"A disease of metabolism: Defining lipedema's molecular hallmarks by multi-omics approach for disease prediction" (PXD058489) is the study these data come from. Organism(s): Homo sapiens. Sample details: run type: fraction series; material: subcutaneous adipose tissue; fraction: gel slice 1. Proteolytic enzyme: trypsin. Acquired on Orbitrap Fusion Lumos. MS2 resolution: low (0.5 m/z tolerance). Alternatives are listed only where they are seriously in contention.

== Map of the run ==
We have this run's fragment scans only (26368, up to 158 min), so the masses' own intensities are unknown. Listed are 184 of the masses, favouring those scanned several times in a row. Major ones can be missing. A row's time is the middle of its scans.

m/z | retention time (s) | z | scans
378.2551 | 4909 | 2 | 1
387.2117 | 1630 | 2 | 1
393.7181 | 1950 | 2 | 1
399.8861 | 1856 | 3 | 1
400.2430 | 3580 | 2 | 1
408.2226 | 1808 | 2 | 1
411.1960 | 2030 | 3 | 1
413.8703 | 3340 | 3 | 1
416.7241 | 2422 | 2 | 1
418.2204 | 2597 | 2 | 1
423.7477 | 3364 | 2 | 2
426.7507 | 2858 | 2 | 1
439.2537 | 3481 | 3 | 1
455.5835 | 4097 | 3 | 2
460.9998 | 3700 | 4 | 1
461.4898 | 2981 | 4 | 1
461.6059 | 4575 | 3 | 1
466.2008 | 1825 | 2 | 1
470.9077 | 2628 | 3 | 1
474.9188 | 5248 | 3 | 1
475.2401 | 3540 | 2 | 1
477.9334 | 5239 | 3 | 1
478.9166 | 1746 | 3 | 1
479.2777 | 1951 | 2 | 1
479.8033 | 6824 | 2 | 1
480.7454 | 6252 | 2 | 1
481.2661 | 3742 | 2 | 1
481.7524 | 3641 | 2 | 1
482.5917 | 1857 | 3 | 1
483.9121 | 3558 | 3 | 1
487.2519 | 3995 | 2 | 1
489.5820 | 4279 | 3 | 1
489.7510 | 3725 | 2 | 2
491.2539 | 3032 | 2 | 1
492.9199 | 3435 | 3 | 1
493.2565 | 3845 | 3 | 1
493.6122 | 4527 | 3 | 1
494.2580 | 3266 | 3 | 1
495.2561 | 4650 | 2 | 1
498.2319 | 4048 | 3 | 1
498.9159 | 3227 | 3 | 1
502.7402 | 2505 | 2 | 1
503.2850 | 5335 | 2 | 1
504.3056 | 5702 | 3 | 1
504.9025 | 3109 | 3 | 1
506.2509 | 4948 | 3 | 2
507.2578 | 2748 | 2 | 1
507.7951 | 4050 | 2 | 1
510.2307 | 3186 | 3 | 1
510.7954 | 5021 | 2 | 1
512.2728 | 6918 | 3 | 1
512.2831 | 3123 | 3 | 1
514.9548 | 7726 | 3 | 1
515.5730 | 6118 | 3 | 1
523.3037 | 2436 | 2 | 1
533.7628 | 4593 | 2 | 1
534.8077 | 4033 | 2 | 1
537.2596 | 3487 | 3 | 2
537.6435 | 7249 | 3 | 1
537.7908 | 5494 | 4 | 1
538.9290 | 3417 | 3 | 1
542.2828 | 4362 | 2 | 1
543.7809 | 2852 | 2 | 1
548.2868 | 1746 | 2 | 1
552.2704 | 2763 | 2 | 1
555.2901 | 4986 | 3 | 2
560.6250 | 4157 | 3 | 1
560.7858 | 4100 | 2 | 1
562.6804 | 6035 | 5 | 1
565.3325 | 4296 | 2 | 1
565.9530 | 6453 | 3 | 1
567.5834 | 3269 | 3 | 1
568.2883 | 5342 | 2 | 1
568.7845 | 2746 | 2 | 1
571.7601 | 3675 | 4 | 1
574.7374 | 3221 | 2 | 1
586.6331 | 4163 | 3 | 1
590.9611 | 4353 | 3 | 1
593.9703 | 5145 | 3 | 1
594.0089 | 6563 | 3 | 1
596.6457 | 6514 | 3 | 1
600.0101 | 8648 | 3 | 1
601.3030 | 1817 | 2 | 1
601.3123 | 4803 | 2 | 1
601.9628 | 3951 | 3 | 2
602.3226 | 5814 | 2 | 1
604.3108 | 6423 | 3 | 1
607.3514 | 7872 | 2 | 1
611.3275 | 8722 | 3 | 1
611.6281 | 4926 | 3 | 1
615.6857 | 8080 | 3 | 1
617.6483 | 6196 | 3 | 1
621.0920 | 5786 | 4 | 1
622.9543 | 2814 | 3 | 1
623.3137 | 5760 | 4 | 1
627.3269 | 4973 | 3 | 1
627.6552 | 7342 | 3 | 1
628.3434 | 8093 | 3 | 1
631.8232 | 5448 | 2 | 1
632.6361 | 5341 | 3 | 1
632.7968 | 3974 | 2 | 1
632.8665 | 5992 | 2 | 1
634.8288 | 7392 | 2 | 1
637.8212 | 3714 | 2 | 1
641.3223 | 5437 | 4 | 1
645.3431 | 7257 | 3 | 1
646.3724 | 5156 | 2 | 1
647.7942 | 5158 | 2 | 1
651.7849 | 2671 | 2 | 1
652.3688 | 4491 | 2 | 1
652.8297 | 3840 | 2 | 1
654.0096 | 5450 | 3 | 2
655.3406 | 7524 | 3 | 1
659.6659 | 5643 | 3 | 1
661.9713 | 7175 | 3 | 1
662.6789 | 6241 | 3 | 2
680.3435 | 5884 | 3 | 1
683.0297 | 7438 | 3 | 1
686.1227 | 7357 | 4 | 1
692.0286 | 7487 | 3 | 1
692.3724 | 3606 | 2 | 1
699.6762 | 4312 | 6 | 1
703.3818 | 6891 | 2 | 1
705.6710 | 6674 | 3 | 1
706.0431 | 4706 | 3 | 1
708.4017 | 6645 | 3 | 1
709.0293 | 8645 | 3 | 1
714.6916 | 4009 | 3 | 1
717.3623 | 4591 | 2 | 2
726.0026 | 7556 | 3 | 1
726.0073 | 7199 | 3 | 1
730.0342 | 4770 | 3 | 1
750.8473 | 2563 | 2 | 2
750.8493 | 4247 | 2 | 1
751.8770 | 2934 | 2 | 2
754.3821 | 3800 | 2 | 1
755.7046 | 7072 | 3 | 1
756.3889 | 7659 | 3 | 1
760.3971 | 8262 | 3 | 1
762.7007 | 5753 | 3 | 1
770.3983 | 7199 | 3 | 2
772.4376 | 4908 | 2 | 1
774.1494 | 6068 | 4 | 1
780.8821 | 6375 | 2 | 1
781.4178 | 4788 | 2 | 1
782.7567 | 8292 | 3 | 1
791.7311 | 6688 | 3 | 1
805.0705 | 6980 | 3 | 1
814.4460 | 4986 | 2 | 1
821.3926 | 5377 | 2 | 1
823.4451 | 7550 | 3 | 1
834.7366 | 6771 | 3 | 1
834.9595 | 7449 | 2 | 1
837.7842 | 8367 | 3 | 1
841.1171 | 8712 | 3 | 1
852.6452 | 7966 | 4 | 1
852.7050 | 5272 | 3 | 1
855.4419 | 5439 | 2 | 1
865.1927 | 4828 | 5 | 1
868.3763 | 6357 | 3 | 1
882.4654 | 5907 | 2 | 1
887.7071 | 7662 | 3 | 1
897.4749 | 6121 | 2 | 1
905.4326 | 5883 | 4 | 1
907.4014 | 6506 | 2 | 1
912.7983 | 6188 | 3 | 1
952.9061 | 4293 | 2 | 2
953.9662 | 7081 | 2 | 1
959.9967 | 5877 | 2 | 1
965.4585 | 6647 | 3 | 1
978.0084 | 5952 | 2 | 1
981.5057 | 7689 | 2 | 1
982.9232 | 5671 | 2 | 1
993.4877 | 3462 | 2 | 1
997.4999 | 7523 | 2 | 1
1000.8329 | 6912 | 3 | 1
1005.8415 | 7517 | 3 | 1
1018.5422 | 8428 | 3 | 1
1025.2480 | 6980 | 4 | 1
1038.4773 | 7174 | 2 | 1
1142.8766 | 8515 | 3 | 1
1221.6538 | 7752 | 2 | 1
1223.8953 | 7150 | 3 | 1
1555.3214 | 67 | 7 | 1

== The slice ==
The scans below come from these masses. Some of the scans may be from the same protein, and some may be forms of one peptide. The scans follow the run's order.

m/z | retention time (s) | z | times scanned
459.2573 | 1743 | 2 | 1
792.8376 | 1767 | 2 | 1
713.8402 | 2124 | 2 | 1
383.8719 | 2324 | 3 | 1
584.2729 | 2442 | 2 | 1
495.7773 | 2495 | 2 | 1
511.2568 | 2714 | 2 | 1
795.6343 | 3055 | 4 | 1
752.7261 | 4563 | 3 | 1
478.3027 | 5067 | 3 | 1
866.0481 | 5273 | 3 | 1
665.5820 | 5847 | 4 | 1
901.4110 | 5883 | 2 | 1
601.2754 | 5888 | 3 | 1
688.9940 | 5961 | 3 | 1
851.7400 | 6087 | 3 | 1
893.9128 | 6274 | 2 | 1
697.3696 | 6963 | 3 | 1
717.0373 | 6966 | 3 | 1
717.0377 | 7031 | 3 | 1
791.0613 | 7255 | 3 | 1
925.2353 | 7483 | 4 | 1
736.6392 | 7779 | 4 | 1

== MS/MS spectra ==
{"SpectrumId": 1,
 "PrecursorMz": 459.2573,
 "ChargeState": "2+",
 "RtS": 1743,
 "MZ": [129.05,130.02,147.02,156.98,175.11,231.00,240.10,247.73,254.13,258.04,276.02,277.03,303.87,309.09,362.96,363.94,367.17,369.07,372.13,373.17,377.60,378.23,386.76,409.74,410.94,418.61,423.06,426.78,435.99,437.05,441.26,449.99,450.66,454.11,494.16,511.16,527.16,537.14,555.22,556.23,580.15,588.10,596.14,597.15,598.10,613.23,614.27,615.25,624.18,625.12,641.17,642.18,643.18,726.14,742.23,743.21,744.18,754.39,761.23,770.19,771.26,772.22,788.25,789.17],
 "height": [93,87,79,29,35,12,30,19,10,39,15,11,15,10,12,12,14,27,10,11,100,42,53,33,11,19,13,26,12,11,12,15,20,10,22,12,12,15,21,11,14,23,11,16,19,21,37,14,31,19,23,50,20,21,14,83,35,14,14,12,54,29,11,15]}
Candidates, best first:
1) RPLSTSEK (99%)
Source protein: E3 ubiquitin-protein ligase RNF123 (RNF123, Q5XPI4)
Peak labels: 129.05 -> a1; 147.02 -> y1; 254.13 -> b2; 276.02 -> y2; 362.96 -> y3; 367.17 -> b3; 454.11 -> b4; 537.14 -> b5-H2O; 555.22 -> b5; 624.18 -> b6-H2O; 642.18 -> b6; 643.18 -> b6 M+1; 761.23 -> y7; 771.26 -> b7; 772.22 -> b7 M+1

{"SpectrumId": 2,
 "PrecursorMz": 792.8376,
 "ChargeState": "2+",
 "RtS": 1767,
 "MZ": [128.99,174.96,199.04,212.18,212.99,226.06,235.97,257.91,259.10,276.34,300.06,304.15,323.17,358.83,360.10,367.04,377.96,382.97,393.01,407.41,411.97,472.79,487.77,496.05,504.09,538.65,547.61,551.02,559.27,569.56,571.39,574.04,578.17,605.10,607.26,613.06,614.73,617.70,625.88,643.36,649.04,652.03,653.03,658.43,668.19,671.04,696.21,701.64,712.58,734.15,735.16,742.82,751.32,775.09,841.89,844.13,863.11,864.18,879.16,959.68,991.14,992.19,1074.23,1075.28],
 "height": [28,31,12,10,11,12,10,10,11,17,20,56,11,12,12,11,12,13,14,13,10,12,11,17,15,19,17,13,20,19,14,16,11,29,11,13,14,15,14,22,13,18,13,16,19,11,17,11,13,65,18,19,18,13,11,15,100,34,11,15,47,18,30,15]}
Candidates, best first:
1) ESTEM[+15.9949]KEETAEER (99%)
Source protein: E3 ubiquitin-protein ligase RNF123 (RNF123, Q5XPI4)
Peak labels: 174.96 -> y1; 199.04 -> b2-H2O; 300.06 -> b3-H2O; 304.15 -> y2; 496.05 -> y8^2; 504.09 -> y4; 569.56 -> y9^2; 605.10 -> y5; 734.15 -> y6; 735.16 -> y6 M+1; 863.11 -> y7; 864.18 -> y7 M+1; 991.14 -> y8; 992.19 -> y8 M+1

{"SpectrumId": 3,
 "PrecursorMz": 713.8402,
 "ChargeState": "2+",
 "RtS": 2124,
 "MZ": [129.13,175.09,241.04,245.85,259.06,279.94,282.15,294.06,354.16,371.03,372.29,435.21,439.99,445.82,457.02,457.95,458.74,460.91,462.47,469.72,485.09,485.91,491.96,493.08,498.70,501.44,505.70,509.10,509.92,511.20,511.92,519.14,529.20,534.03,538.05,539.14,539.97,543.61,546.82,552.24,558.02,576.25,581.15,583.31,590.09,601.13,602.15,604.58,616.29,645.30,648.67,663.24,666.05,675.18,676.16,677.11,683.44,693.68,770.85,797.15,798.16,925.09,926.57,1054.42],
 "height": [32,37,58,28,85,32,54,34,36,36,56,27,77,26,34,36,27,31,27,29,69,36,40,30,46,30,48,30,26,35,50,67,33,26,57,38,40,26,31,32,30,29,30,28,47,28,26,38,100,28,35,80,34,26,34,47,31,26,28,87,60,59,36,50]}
Candidates, best first: unassigned

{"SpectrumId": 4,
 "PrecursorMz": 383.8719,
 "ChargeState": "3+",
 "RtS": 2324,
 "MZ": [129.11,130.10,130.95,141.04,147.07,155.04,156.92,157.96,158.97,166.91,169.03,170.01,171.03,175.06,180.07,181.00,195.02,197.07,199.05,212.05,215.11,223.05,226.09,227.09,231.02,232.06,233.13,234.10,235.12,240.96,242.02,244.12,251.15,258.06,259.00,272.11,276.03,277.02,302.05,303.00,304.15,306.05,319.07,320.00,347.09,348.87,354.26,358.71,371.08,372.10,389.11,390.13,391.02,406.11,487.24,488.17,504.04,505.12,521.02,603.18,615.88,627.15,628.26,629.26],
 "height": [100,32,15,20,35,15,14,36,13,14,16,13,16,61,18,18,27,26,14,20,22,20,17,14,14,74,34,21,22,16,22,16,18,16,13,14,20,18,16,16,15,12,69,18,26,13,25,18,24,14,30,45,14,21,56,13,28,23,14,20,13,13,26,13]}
Candidates, best first:
1) KFLQENASGR (99%)
Source protein: E3 ubiquitin-protein ligase RNF123 (RNF123, Q5XPI4)
Peak labels: 175.06 -> y1; 232.06 -> y2; 258.06 -> b2-H2O; 276.03 -> b2; 302.05 -> y3-NH3; 319.07 -> y3; 389.11 -> b3; 390.13 -> y4; 391.02 -> y4 M+1

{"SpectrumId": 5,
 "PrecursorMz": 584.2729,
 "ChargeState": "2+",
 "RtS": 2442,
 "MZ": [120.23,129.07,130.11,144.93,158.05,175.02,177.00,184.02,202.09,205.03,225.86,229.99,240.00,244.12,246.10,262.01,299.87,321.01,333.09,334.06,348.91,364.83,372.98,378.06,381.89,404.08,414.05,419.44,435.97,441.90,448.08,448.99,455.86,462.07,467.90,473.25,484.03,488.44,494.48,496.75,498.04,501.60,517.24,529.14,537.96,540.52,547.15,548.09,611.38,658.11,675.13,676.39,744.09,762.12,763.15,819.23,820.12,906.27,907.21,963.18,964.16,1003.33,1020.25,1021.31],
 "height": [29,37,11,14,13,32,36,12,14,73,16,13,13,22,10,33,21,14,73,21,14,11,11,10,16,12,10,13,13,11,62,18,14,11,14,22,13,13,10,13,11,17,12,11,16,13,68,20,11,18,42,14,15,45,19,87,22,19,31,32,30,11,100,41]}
Candidates, best first:
1) FGGSGSQVDSAR (99%)
Source protein: 26S proteasome non-ATPase regulatory subunit 2 (PSMD2, Q13200)
Peak labels: 175.02 -> y1; 177.00 -> a2; 205.03 -> b2; 246.10 -> y2; 262.01 -> b3; 321.01 -> a4; 333.09 -> y3; 348.91 -> b4; 378.06 -> a5; 448.08 -> y4; 448.99 -> y4 M+1; 529.14 -> y5-H2O; 547.15 -> y5; 548.09 -> y5 M+1; 675.13 -> y6; 762.12 -> y7; 763.15 -> y7 M+1; 819.23 -> y8; 820.12 -> y8 M+1; 906.27 -> y9; 963.18 -> y10; 1003.33 -> y11-NH3; 1020.25 -> y11; 1021.31 -> y11 M+1

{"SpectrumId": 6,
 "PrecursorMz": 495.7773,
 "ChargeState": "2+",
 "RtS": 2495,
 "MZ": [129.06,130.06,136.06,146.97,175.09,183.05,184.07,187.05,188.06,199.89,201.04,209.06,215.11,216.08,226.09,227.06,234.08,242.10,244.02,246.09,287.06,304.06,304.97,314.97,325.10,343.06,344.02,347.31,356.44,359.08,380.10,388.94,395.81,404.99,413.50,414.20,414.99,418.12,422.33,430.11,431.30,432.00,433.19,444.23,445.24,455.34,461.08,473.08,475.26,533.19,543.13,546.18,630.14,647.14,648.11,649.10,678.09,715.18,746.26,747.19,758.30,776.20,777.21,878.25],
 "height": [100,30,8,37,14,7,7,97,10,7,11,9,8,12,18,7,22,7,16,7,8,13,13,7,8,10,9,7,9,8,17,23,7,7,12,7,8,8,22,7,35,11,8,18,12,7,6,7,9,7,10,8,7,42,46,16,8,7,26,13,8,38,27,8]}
Candidates, best first:
1) TLKDDLASK (99%)
Source protein: E3 ubiquitin-protein ligase RNF123 (RNF123, Q5XPI4)
Peak labels: 129.06 -> y1-H2O; 146.97 -> y1; 187.05 -> a2; 215.11 -> b2; 234.08 -> y2; 304.97 -> y3; 314.97 -> a3; 325.10 -> b3-H2O; 343.06 -> b3; 418.12 -> y4; 430.11 -> a4; 533.19 -> y5; 630.14 -> y6-H2O; 648.11 -> y6; 649.10 -> y6 M+1; 758.30 -> y7-H2O; 776.20 -> y7

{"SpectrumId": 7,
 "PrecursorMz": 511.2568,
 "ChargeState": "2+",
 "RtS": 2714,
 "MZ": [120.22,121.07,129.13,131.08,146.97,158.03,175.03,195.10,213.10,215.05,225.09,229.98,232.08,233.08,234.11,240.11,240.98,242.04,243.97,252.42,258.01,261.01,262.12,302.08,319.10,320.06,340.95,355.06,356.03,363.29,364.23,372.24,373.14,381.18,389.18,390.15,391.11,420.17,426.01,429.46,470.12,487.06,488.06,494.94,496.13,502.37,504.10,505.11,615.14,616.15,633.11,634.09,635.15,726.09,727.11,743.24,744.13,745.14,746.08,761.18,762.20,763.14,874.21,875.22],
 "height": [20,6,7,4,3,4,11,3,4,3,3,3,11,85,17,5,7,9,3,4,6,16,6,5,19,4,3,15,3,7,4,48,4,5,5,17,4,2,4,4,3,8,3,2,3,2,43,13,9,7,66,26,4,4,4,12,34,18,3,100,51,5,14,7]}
Against scan 4, the neutral mass is about 128.09 Da lighter. Shared peaks include scan 4's y1, y2, y3 and y4. Moved by the same mass: scan 4's b3 to 261.01 (b2 here).
Candidates, best first:
1) FLQENASGR (99%)
Source protein: E3 ubiquitin-protein ligase RNF123 (RNF123, Q5XPI4)
Peak labels: 158.03 -> y1-NH3; 175.03 -> y1; 215.05 -> y2-NH3; 232.08 -> y2; 233.08 -> a2; 261.01 -> b2; 302.08 -> y3-NH3; 319.10 -> y3; 372.24 -> y7-H2O^2 or b3-NH3; 389.18 -> b3; 390.15 -> y4; 391.11 -> y4 M+1; 487.06 -> y5-NH3; 488.06 -> y5-NH3 M+1; 504.10 -> y5; 505.11 -> y5 M+1; 615.14 -> b5-NH3 or y6-H2O; 633.11 -> y6; 634.09 -> y6 M+1; 743.24 -> y7-H2O; 761.18 -> y7; 762.20 -> y7 M+1; 874.21 -> y8; 875.22 -> y8 M+1

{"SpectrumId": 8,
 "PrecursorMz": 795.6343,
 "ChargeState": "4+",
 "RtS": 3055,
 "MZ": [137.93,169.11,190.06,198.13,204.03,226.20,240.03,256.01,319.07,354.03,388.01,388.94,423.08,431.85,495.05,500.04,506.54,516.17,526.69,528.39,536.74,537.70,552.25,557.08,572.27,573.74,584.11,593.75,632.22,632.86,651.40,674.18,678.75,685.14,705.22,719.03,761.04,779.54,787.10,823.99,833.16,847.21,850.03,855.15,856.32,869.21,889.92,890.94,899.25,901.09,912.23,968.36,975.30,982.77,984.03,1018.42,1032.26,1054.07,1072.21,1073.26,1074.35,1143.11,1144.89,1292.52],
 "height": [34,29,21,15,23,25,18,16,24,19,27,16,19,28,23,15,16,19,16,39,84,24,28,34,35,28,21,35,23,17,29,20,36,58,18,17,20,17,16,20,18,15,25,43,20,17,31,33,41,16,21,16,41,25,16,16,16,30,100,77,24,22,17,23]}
Candidates, best first:
1) M[+15.9949]EEGGRDK[+43.0058]APVQPQQSPAAAPGGTDEKPSGK (35%)
2) [+43.0058]-M[+15.9949]EEGGRDKAPVQPQQSPAAAPGGTDEKPSGK (25%)
These differ only in where the modification sits.
Source protein: 26S proteasome non-ATPase regulatory subunit 2 (PSMD2, Q13200), if the peptide is right
Peak labels (best match): 204.03 -> y2; 388.01 -> y4 or b3-H2O; 516.17 -> y5; 536.74 -> y11^2; 572.27 -> y12^2; 899.25 -> b16^2; 912.23 -> y19^2; 975.30 -> y10; 1054.07 -> b20^2; 1072.21 -> y11; 1073.26 -> y11 M+1

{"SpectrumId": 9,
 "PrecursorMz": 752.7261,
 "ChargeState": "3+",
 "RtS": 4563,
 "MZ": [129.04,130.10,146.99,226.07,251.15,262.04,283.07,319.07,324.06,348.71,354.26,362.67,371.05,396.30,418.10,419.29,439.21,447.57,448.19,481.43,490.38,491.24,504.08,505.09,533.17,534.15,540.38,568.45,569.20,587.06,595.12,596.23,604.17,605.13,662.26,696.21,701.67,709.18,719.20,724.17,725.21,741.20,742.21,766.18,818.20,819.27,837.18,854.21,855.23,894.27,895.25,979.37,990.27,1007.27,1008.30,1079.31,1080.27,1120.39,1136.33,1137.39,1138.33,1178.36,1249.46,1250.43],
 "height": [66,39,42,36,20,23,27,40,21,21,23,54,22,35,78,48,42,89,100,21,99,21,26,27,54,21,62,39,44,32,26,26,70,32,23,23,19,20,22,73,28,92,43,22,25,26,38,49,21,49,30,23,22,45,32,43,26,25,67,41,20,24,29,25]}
Candidates, best first:
1) KAEEEHLGILGPQLHADVGDK (99%)
Source protein: Ceruloplasmin (CP, P00450)
Peak labels: 129.04 -> y1-H2O; 146.99 -> y1; 262.04 -> y2; 319.07 -> y3; 362.67 -> b6^2; 371.05 -> y7^2; 418.10 -> y4; 447.57 -> b8^2; 504.08 -> b9^2; 533.17 -> y5; 534.15 -> y5 M+1; 540.38 -> y10^2; 568.45 -> y11^2; 587.06 -> b5; 604.17 -> y6; 605.13 -> y6 M+1; 696.21 -> a6; 724.17 -> b6; 725.21 -> b6 M+1; 741.20 -> y7; 742.21 -> y7 M+1; 819.27 -> b7-H2O; 837.18 -> b7; 854.21 -> y8; 855.23 -> y8 M+1; 894.27 -> b8; 895.25 -> b8 M+1; 979.37 -> a9; 990.27 -> b9-NH3; 1007.27 -> b9; 1008.30 -> b9 M+1; 1079.31 -> y10; 1080.27 -> y10 M+1; 1120.39 -> b10; 1136.33 -> y11; 1137.39 -> y11 M+1; 1249.46 -> y12; 1250.43 -> y12 M+1

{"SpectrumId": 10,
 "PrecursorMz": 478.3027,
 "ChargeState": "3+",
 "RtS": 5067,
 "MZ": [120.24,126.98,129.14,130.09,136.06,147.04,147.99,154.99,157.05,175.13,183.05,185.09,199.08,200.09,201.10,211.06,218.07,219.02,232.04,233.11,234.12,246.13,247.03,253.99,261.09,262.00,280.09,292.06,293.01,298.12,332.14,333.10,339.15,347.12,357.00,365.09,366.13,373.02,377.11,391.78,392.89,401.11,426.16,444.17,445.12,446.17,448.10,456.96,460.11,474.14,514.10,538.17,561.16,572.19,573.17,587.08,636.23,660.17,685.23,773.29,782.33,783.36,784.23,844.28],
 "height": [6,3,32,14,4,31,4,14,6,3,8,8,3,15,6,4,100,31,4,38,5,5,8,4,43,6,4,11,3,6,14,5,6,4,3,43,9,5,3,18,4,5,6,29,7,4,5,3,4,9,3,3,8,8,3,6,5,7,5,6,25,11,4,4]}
Candidates, best first:
1) KALFILPFVSVAK (95%)
Source protein: DNA polymerase theta (POLQ, O75417)
Peak labels: 129.14 -> y1-H2O; 147.04 -> y1; 183.05 -> b2-NH3; 200.09 -> b2; 218.07 -> y2; 460.11 -> b4

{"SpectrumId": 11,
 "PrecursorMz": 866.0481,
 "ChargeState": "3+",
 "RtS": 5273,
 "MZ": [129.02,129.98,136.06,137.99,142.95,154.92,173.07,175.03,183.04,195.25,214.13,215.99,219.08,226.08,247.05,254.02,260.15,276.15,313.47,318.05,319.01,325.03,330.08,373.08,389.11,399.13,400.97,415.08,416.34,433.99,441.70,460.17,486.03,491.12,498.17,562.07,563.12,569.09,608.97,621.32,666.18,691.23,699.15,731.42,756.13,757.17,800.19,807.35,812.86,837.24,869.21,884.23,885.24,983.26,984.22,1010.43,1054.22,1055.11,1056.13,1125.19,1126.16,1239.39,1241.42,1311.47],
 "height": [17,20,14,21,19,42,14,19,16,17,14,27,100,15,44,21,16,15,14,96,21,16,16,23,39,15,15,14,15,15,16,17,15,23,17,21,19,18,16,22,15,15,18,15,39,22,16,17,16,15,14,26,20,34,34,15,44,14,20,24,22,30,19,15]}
Candidates, best first:
1) MAAAAAAAGDSDSWDADAFSVEDPVR (90%)
Source protein: Eukaryotic translation initiation factor 3 subunit J (EIF3J, O75822)
Peak labels: 175.03 -> y1; 416.34 -> b5; 486.03 -> y4

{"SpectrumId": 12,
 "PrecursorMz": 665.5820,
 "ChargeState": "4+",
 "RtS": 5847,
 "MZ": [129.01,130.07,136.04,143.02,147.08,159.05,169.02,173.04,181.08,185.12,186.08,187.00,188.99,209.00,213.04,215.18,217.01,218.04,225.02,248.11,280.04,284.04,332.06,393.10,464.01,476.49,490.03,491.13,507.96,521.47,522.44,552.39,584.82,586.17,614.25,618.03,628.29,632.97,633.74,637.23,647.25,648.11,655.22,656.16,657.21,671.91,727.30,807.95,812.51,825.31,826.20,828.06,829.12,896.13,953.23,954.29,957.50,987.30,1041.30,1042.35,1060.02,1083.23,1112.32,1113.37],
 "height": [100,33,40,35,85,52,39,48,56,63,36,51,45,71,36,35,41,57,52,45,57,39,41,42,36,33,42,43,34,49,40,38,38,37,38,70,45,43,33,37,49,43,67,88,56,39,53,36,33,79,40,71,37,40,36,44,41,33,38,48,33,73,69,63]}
Candidates, best first:
1) EPVLTSEDYGKDLVASEGLFHSHK at M+1 (90%)
Source protein: Spectrin alpha chain, erythrocytic 1 (SPTA1, P02549)
Peak labels: 129.01 -> y1-H2O; 136.04 -> immonium Y; 147.08 -> y1; 284.04 -> y2; 655.22 -> y5; 825.31 -> y7; 826.20 -> y7 M+1; 954.29 -> y8; 1041.30 -> y9; 1060.02 -> y19^2; 1112.32 -> y10

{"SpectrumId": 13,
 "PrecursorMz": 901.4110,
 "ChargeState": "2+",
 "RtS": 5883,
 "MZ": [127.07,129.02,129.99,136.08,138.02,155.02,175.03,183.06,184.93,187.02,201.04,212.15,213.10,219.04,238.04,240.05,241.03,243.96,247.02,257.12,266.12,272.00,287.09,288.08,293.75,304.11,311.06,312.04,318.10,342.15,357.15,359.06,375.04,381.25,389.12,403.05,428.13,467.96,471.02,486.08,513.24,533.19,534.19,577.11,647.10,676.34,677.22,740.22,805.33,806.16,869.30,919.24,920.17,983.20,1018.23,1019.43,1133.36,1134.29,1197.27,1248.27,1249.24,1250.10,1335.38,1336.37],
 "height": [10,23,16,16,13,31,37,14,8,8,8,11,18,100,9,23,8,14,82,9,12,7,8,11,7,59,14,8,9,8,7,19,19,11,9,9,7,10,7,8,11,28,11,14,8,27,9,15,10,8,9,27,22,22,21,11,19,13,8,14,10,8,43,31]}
Candidates, best first:
1) M[+15.9949]VGVSDDVNEYAM[+15.9949]ALR (99%)
Source protein: E3 ubiquitin-protein ligase RNF123 (RNF123, Q5XPI4)
Peak labels: 136.08 -> immonium Y; 175.03 -> y1; 219.04 -> a2; 247.02 -> b2; 287.09 -> b3-NH3; 288.08 -> y2; 304.11 -> b3; 342.15 -> y3-NH3; 359.06 -> y3; 375.04 -> a4; 403.05 -> b4; 577.11 -> y5; 740.22 -> y6; 869.30 -> y7; 983.20 -> y8

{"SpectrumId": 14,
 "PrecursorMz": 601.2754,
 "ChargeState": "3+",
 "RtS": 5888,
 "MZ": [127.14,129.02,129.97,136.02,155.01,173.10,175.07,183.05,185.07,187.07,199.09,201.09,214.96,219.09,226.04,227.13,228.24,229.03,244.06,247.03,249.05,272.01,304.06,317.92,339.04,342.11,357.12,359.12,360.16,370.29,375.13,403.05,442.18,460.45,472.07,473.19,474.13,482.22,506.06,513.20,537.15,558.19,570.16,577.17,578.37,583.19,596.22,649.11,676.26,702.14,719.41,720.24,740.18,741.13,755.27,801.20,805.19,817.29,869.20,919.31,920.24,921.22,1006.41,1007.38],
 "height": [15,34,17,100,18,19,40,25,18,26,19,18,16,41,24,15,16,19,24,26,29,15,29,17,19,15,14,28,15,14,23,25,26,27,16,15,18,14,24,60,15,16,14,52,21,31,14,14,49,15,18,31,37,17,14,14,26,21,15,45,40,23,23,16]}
The same neutral mass as scan 13, in a different charge state and at about the same time. Recurring here: that scan's b2, b3, b4, y1, y3, y5, y6 and y7.
Candidates, best first:
1) M[+15.9949]VGVSDDVNEYAM[+15.9949]ALR (99%)
Source protein: E3 ubiquitin-protein ligase RNF123 (RNF123, Q5XPI4)
Peak labels: 136.02 -> immonium Y; 175.07 -> y1; 219.09 -> a2; 229.03 -> b2-H2O; 247.03 -> b2; 304.06 -> b3; 342.11 -> y3-NH3; 359.12 -> y3; 375.13 -> a4; 403.05 -> b4; 506.06 -> y4; 577.17 -> y5; 702.14 -> b7-H2O; 720.24 -> b7; 740.18 -> y6; 741.13 -> y6 M+1; 801.20 -> b8-H2O; 869.20 -> y7

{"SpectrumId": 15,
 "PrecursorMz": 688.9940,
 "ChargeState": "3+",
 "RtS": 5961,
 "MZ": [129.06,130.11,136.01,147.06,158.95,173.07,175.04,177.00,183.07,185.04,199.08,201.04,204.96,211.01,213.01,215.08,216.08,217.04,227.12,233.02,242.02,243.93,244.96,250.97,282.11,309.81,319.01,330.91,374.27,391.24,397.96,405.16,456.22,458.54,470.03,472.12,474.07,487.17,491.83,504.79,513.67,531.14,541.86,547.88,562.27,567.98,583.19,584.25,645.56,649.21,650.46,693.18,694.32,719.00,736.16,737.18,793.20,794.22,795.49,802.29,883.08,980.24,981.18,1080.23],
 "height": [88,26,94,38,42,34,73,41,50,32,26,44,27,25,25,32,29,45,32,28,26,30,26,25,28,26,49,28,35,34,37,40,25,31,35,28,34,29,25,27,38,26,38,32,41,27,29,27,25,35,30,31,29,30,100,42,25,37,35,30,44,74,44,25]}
Candidates, best first:
1) YKFEITVGM[+15.9949]PFSSGADGSR (98%)
Source protein: Wolframin (WFS1, O76024)
Peak labels: 136.01 -> immonium Y; 175.04 -> y1; 319.01 -> y3; 487.17 -> y5-H2O; 562.27 -> y6; 567.98 -> b4; 649.21 -> y7; 693.18 -> y14^2; 736.16 -> y8; 737.18 -> y8 M+1; 883.08 -> y9; 980.24 -> y10; 981.18 -> y10 M+1

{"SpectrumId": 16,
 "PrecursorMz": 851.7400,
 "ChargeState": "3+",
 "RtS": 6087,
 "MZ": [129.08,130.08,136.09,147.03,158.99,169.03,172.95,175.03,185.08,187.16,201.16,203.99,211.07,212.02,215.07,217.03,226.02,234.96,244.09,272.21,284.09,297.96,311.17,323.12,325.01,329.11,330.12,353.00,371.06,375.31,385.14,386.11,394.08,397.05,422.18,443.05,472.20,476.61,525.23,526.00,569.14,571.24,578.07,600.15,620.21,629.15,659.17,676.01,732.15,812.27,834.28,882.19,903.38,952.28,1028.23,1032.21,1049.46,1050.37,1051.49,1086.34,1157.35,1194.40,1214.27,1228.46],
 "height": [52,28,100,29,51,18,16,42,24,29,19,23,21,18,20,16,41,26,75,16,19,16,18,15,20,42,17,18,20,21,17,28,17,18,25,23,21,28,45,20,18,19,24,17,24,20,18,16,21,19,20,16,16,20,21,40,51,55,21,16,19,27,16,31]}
Candidates, best first:
1) ASNPHASFSEEAYIPPQVFYNGK (90%)
Source protein: E3 ubiquitin-protein ligase RNF123 (RNF123, Q5XPI4)
Peak labels: 129.08 -> y1-H2O; 136.09 -> immonium Y; 147.03 -> y1; 158.99 -> b2; 203.99 -> y2; 525.23 -> y9^2; 578.07 -> b6; 812.27 -> b8; 952.28 -> y8; 1049.46 -> y9; 1157.35 -> b11; 1228.46 -> b12

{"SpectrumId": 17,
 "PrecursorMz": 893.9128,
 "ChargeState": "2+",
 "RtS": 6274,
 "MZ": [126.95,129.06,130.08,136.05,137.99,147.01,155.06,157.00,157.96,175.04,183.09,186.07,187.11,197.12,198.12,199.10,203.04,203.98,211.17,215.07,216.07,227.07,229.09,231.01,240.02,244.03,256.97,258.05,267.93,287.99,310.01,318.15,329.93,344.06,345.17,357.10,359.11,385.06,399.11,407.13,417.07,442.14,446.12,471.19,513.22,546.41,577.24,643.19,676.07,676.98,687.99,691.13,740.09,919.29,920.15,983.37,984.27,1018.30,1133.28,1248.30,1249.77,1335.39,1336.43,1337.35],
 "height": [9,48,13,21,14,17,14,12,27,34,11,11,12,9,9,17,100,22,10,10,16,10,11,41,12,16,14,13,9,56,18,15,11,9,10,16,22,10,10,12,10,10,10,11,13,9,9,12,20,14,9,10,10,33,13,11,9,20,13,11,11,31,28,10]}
Candidates, best first:
1) MVGVSDDVNEYAM[+15.9949]ALR at M+1 (60%)
Source protein: E3 ubiquitin-protein ligase RNF123 (RNF123, Q5XPI4), if the peptide is right
Peak labels: 136.05 -> immonium Y; 157.00 -> y1-H2O; 157.96 -> y1-NH3; 175.04 -> y1; 203.04 -> a2; 231.01 -> b2; 287.99 -> b3; 359.11 -> y3; 446.12 -> a5; 577.24 -> y5; 983.37 -> y8; 1018.30 -> a10

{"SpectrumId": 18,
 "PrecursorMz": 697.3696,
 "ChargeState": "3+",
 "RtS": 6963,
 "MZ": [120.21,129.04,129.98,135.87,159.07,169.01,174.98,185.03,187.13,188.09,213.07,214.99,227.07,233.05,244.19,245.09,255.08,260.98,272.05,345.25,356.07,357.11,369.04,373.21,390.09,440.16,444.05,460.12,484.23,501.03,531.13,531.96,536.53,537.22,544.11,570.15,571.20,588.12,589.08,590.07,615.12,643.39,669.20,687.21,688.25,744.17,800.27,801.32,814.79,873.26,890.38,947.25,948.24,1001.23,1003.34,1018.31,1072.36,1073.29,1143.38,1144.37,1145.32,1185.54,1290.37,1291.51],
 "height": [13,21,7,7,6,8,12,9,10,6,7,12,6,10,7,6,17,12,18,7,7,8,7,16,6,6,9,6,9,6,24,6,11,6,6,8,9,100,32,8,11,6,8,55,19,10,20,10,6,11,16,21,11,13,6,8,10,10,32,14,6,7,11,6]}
Candidates, best first:
1) KLLEMEEQAAFLVGSATPR (99%)
Source protein: Amine oxidase [copper-containing] 3 (AOC3, Q16853)
Peak labels: 174.98 -> y1; 187.13 -> y3^2; 272.05 -> y2; 356.07 -> y3-NH3; 444.05 -> y4; 484.23 -> b4; 531.13 -> y5; 531.96 -> y5 M+1; 570.15 -> y6-H2O; 571.20 -> y6-NH3; 588.12 -> y6; 589.08 -> y6 M+1; 615.12 -> b5; 669.20 -> y7-H2O; 687.21 -> y7; 688.25 -> y7 M+1; 744.17 -> b6; 800.27 -> y8; 801.32 -> y8 M+1; 814.79 -> b15-H2O^2; 873.26 -> b7; 947.25 -> y9; 948.24 -> y9 M+1; 1001.23 -> b8; 1018.31 -> y10; 1072.36 -> b9; 1143.38 -> b10; 1144.37 -> b10 M+1; 1290.37 -> b11; 1291.51 -> b11 M+1

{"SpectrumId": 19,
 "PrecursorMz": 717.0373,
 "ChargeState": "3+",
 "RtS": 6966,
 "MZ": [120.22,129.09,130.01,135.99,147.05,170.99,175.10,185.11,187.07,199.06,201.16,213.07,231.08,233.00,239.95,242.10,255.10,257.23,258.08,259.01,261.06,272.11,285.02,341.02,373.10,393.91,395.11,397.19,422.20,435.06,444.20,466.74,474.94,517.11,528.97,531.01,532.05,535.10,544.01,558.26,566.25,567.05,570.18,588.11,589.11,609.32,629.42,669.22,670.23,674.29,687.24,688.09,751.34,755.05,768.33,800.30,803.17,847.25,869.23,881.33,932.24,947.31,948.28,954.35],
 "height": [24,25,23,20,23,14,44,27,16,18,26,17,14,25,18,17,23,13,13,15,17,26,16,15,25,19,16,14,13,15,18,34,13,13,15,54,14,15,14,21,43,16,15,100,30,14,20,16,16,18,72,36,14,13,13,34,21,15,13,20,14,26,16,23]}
Candidates, best first:
1) K[+43.0058]LLEM[+15.9949]EEQAAFLVGSATPR (40%)
2) [+43.0058]-KLLEM[+15.9949]EEQAAFLVGSATPR (20%)
These differ only in where the modification sits.
Source protein: Amine oxidase [copper-containing] 3 (AOC3, Q16853), if the peptide is right
Peak labels (best match): 175.10 -> y1; 187.07 -> y3^2; 272.11 -> y2; 285.02 -> b2; 373.10 -> y3; 444.20 -> y4; 466.74 -> b7^2; 531.01 -> y5; 532.05 -> y5 M+1; 566.25 -> b9^2; 570.18 -> y6-H2O; 588.11 -> y6; 589.11 -> y6 M+1; 609.32 -> y12^2; 669.22 -> y7-H2O; 674.29 -> b5; 687.24 -> y7; 688.09 -> y7 M+1; 800.30 -> y8; 803.17 -> b6; 932.24 -> b7; 947.31 -> y9; 948.28 -> y9 M+1

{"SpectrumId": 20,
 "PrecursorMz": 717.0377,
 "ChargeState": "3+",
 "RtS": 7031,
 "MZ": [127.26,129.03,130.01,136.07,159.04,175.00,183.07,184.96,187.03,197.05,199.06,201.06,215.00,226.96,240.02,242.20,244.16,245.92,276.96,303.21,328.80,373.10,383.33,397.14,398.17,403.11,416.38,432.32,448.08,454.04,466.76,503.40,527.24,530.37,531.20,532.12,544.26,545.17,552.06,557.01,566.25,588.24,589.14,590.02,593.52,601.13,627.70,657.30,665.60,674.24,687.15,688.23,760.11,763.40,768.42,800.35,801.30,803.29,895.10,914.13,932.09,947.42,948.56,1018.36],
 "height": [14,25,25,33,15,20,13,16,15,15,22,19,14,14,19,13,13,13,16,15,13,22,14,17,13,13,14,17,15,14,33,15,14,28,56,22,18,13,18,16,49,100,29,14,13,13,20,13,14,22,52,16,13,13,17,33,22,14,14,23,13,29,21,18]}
Candidates, best first:
1) K[+43.0058]LLEM[+15.9949]EEQAAFLVGSATPR (45%)
2) [+43.0058]-KLLEM[+15.9949]EEQAAFLVGSATPR (30%)
These differ only in where the modification sits.
Source protein: Amine oxidase [copper-containing] 3 (AOC3, Q16853), if the peptide is right
Peak labels (best match): 175.00 -> y1; 187.03 -> y3^2; 373.10 -> y3; 466.76 -> b7^2; 527.24 -> b4; 531.20 -> y5; 532.12 -> y5 M+1; 566.25 -> b9^2; 588.24 -> y6; 589.14 -> y6 M+1; 674.24 -> b5; 687.15 -> y7; 688.23 -> y7 M+1; 800.35 -> y8; 801.30 -> y8 M+1; 803.29 -> b6; 947.42 -> y9; 948.56 -> y9 M+1; 1018.36 -> y10

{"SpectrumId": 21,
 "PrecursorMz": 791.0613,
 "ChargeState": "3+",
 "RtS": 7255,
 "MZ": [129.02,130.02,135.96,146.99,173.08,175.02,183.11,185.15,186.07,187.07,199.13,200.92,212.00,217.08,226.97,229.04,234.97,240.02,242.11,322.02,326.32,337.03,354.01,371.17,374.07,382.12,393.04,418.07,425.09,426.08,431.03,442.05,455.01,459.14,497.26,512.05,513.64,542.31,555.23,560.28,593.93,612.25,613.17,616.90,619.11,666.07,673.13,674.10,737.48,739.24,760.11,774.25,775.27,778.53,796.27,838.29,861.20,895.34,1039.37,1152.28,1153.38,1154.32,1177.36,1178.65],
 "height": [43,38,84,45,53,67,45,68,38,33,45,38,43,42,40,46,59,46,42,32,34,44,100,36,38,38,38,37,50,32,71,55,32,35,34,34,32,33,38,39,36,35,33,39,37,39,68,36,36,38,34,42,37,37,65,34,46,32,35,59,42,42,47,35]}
Candidates, best first:
1) LAIQEALSM[+15.9949]M[+15.9949]VGAYSTLEGAQR (99%)
Source protein: Proteasome adapter and scaffold protein ECM29 (ECPAS, Q5VYK3)
Peak labels: 135.96 -> immonium Y; 175.02 -> y1; 374.07 -> y3; 431.03 -> y4; 555.23 -> b5; 560.28 -> y5; 673.13 -> y6; 739.24 -> b7; 774.25 -> y7; 861.20 -> y8; 1152.28 -> y11; 1153.38 -> y11 M+1

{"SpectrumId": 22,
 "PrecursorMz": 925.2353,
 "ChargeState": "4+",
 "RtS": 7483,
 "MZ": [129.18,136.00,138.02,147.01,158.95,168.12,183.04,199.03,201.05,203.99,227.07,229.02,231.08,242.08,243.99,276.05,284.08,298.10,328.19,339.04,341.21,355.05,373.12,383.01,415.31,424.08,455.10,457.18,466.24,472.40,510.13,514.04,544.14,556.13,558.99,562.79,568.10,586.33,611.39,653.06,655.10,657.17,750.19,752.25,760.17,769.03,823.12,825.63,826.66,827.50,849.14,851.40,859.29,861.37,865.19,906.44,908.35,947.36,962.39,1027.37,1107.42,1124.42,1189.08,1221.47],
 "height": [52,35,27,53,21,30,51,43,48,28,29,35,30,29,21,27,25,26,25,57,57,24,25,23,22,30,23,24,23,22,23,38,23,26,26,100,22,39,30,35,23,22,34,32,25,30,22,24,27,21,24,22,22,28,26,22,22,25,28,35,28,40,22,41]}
Candidates, best first:
1) EVGLLKDM[+15.9949]SPLSETEM[+15.9949]ALGKDVTPPPETEVVLIK (90%)
Source protein: Microtubule-associated protein 4 (MAP4, P27816)
Peak labels: 147.01 -> y1; 201.05 -> a2; 229.02 -> b2; 242.08 -> y2-H2O; 355.05 -> y3-H2O; 373.12 -> y3; 455.10 -> y4-NH3; 514.04 -> y9^2; 562.79 -> y10^2; 611.39 -> y11^2; 769.03 -> y14^2; 823.12 -> b15^2; 861.37 -> y16^2; 1027.37 -> y9; 1107.42 -> y10-NH3; 1124.42 -> y10; 1221.47 -> y11

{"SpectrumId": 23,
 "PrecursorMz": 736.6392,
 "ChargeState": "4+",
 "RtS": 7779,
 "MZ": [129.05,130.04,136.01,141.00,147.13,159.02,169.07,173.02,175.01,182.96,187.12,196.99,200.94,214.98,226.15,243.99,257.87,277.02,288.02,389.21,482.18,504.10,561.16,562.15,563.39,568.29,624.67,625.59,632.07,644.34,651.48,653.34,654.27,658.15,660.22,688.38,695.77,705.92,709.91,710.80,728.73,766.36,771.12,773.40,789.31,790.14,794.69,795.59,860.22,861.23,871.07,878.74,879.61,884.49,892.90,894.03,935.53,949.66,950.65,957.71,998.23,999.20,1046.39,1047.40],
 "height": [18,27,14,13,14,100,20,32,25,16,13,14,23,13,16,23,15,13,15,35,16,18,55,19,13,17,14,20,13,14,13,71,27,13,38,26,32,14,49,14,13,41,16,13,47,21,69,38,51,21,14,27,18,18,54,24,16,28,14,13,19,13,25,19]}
Candidates, best first:
1) [+43.0058]-KERGPEEEHLGILGPVIWAEVGDTIR (35%)
2) K[+43.0058]ERGPEEEHLGILGPVIWAEVGDTIR (20%)
These differ only in where the modification sits.
Source protein: Ceruloplasmin (CP, P00450), if the peptide is right
Peak labels (best match): 159.02 -> immonium W; 175.01 -> y1; 288.02 -> y2; 389.21 -> y3; 504.10 -> y4; 561.16 -> y5; 562.15 -> y5 M+1; 568.29 -> b9^2; 624.67 -> b10^2; 653.34 -> b11^2; 660.22 -> y6; 709.91 -> b12^2; 766.36 -> b13^2; 789.31 -> y7; 790.14 -> y7 M+1; 794.69 -> b14^2; 860.22 -> y8; 861.23 -> y8 M+1; 892.90 -> b16^2; 949.66 -> b17^2; 1046.39 -> y9; 1047.40 -> y9 M+1

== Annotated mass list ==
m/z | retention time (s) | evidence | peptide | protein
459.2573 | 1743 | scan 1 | RPLSTSEK | RNF123
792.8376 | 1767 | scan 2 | ESTEM[+15.9949]KEETAEER | RNF123
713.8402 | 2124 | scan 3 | no label | -
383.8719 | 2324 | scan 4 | KFLQENASGR | RNF123
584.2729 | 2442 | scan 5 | FGGSGSQVDSAR | PSMD2
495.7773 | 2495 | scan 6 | TLKDDLASK | RNF123
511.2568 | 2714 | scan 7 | FLQENASGR | RNF123
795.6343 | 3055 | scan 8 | M[+15.9949]EEGGRDK[+43.0058]APVQPQQSPAAAPGGTDEKPSGK (only a guess) | PSMD2, if the peptide is right
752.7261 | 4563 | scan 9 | KAEEEHLGILGPQLHADVGDK | CP
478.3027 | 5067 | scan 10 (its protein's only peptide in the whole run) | KALFILPFVSVAK | POLQ (rests on one peptide)
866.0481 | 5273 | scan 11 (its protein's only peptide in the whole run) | MAAAAAAAGDSDSWDADAFSVEDPVR | EIF3J (rests on one peptide)
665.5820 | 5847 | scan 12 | EPVLTSEDYGKDLVASEGLFHSHK at M+1 | SPTA1
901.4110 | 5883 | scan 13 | M[+15.9949]VGVSDDVNEYAM[+15.9949]ALR | RNF123
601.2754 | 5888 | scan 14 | M[+15.9949]VGVSDDVNEYAM[+15.9949]ALR | RNF123
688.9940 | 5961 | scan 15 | YKFEITVGM[+15.9949]PFSSGADGSR | WFS1
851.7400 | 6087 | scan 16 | ASNPHASFSEEAYIPPQVFYNGK | RNF123
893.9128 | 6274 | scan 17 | MVGVSDDVNEYAM[+15.9949]ALR at M+1 (uncertain) | RNF123, if the peptide is right
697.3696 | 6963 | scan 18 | KLLEMEEQAAFLVGSATPR | AOC3
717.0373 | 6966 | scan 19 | K[+43.0058]LLEM[+15.9949]EEQAAFLVGSATPR (only a guess) | AOC3, if the peptide is right
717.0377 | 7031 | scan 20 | K[+43.0058]LLEM[+15.9949]EEQAAFLVGSATPR (only a guess) | AOC3, if the peptide is right
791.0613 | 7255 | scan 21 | LAIQEALSM[+15.9949]M[+15.9949]VGAYSTLEGAQR | ECPAS
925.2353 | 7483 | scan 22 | EVGLLKDM[+15.9949]SPLSETEM[+15.9949]ALGKDVTPPPETEVVLIK | MAP4
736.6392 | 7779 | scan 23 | [+43.0058]-KERGPEEEHLGILGPVIWAEVGDTIR (only a guess) | CP, if the peptide is right

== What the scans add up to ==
- Scans 1, 2, 4, 6, 7, 13, 14 and 16: 7 peptides of E3 ubiquitin-protein ligase RNF123 (RNF123, Q5XPI4). These scans cover residues 468-480, 533-542, 574-596, 615-623, 697-704 and 769-784 of its 1314 residues. Scan 17 may belong here too.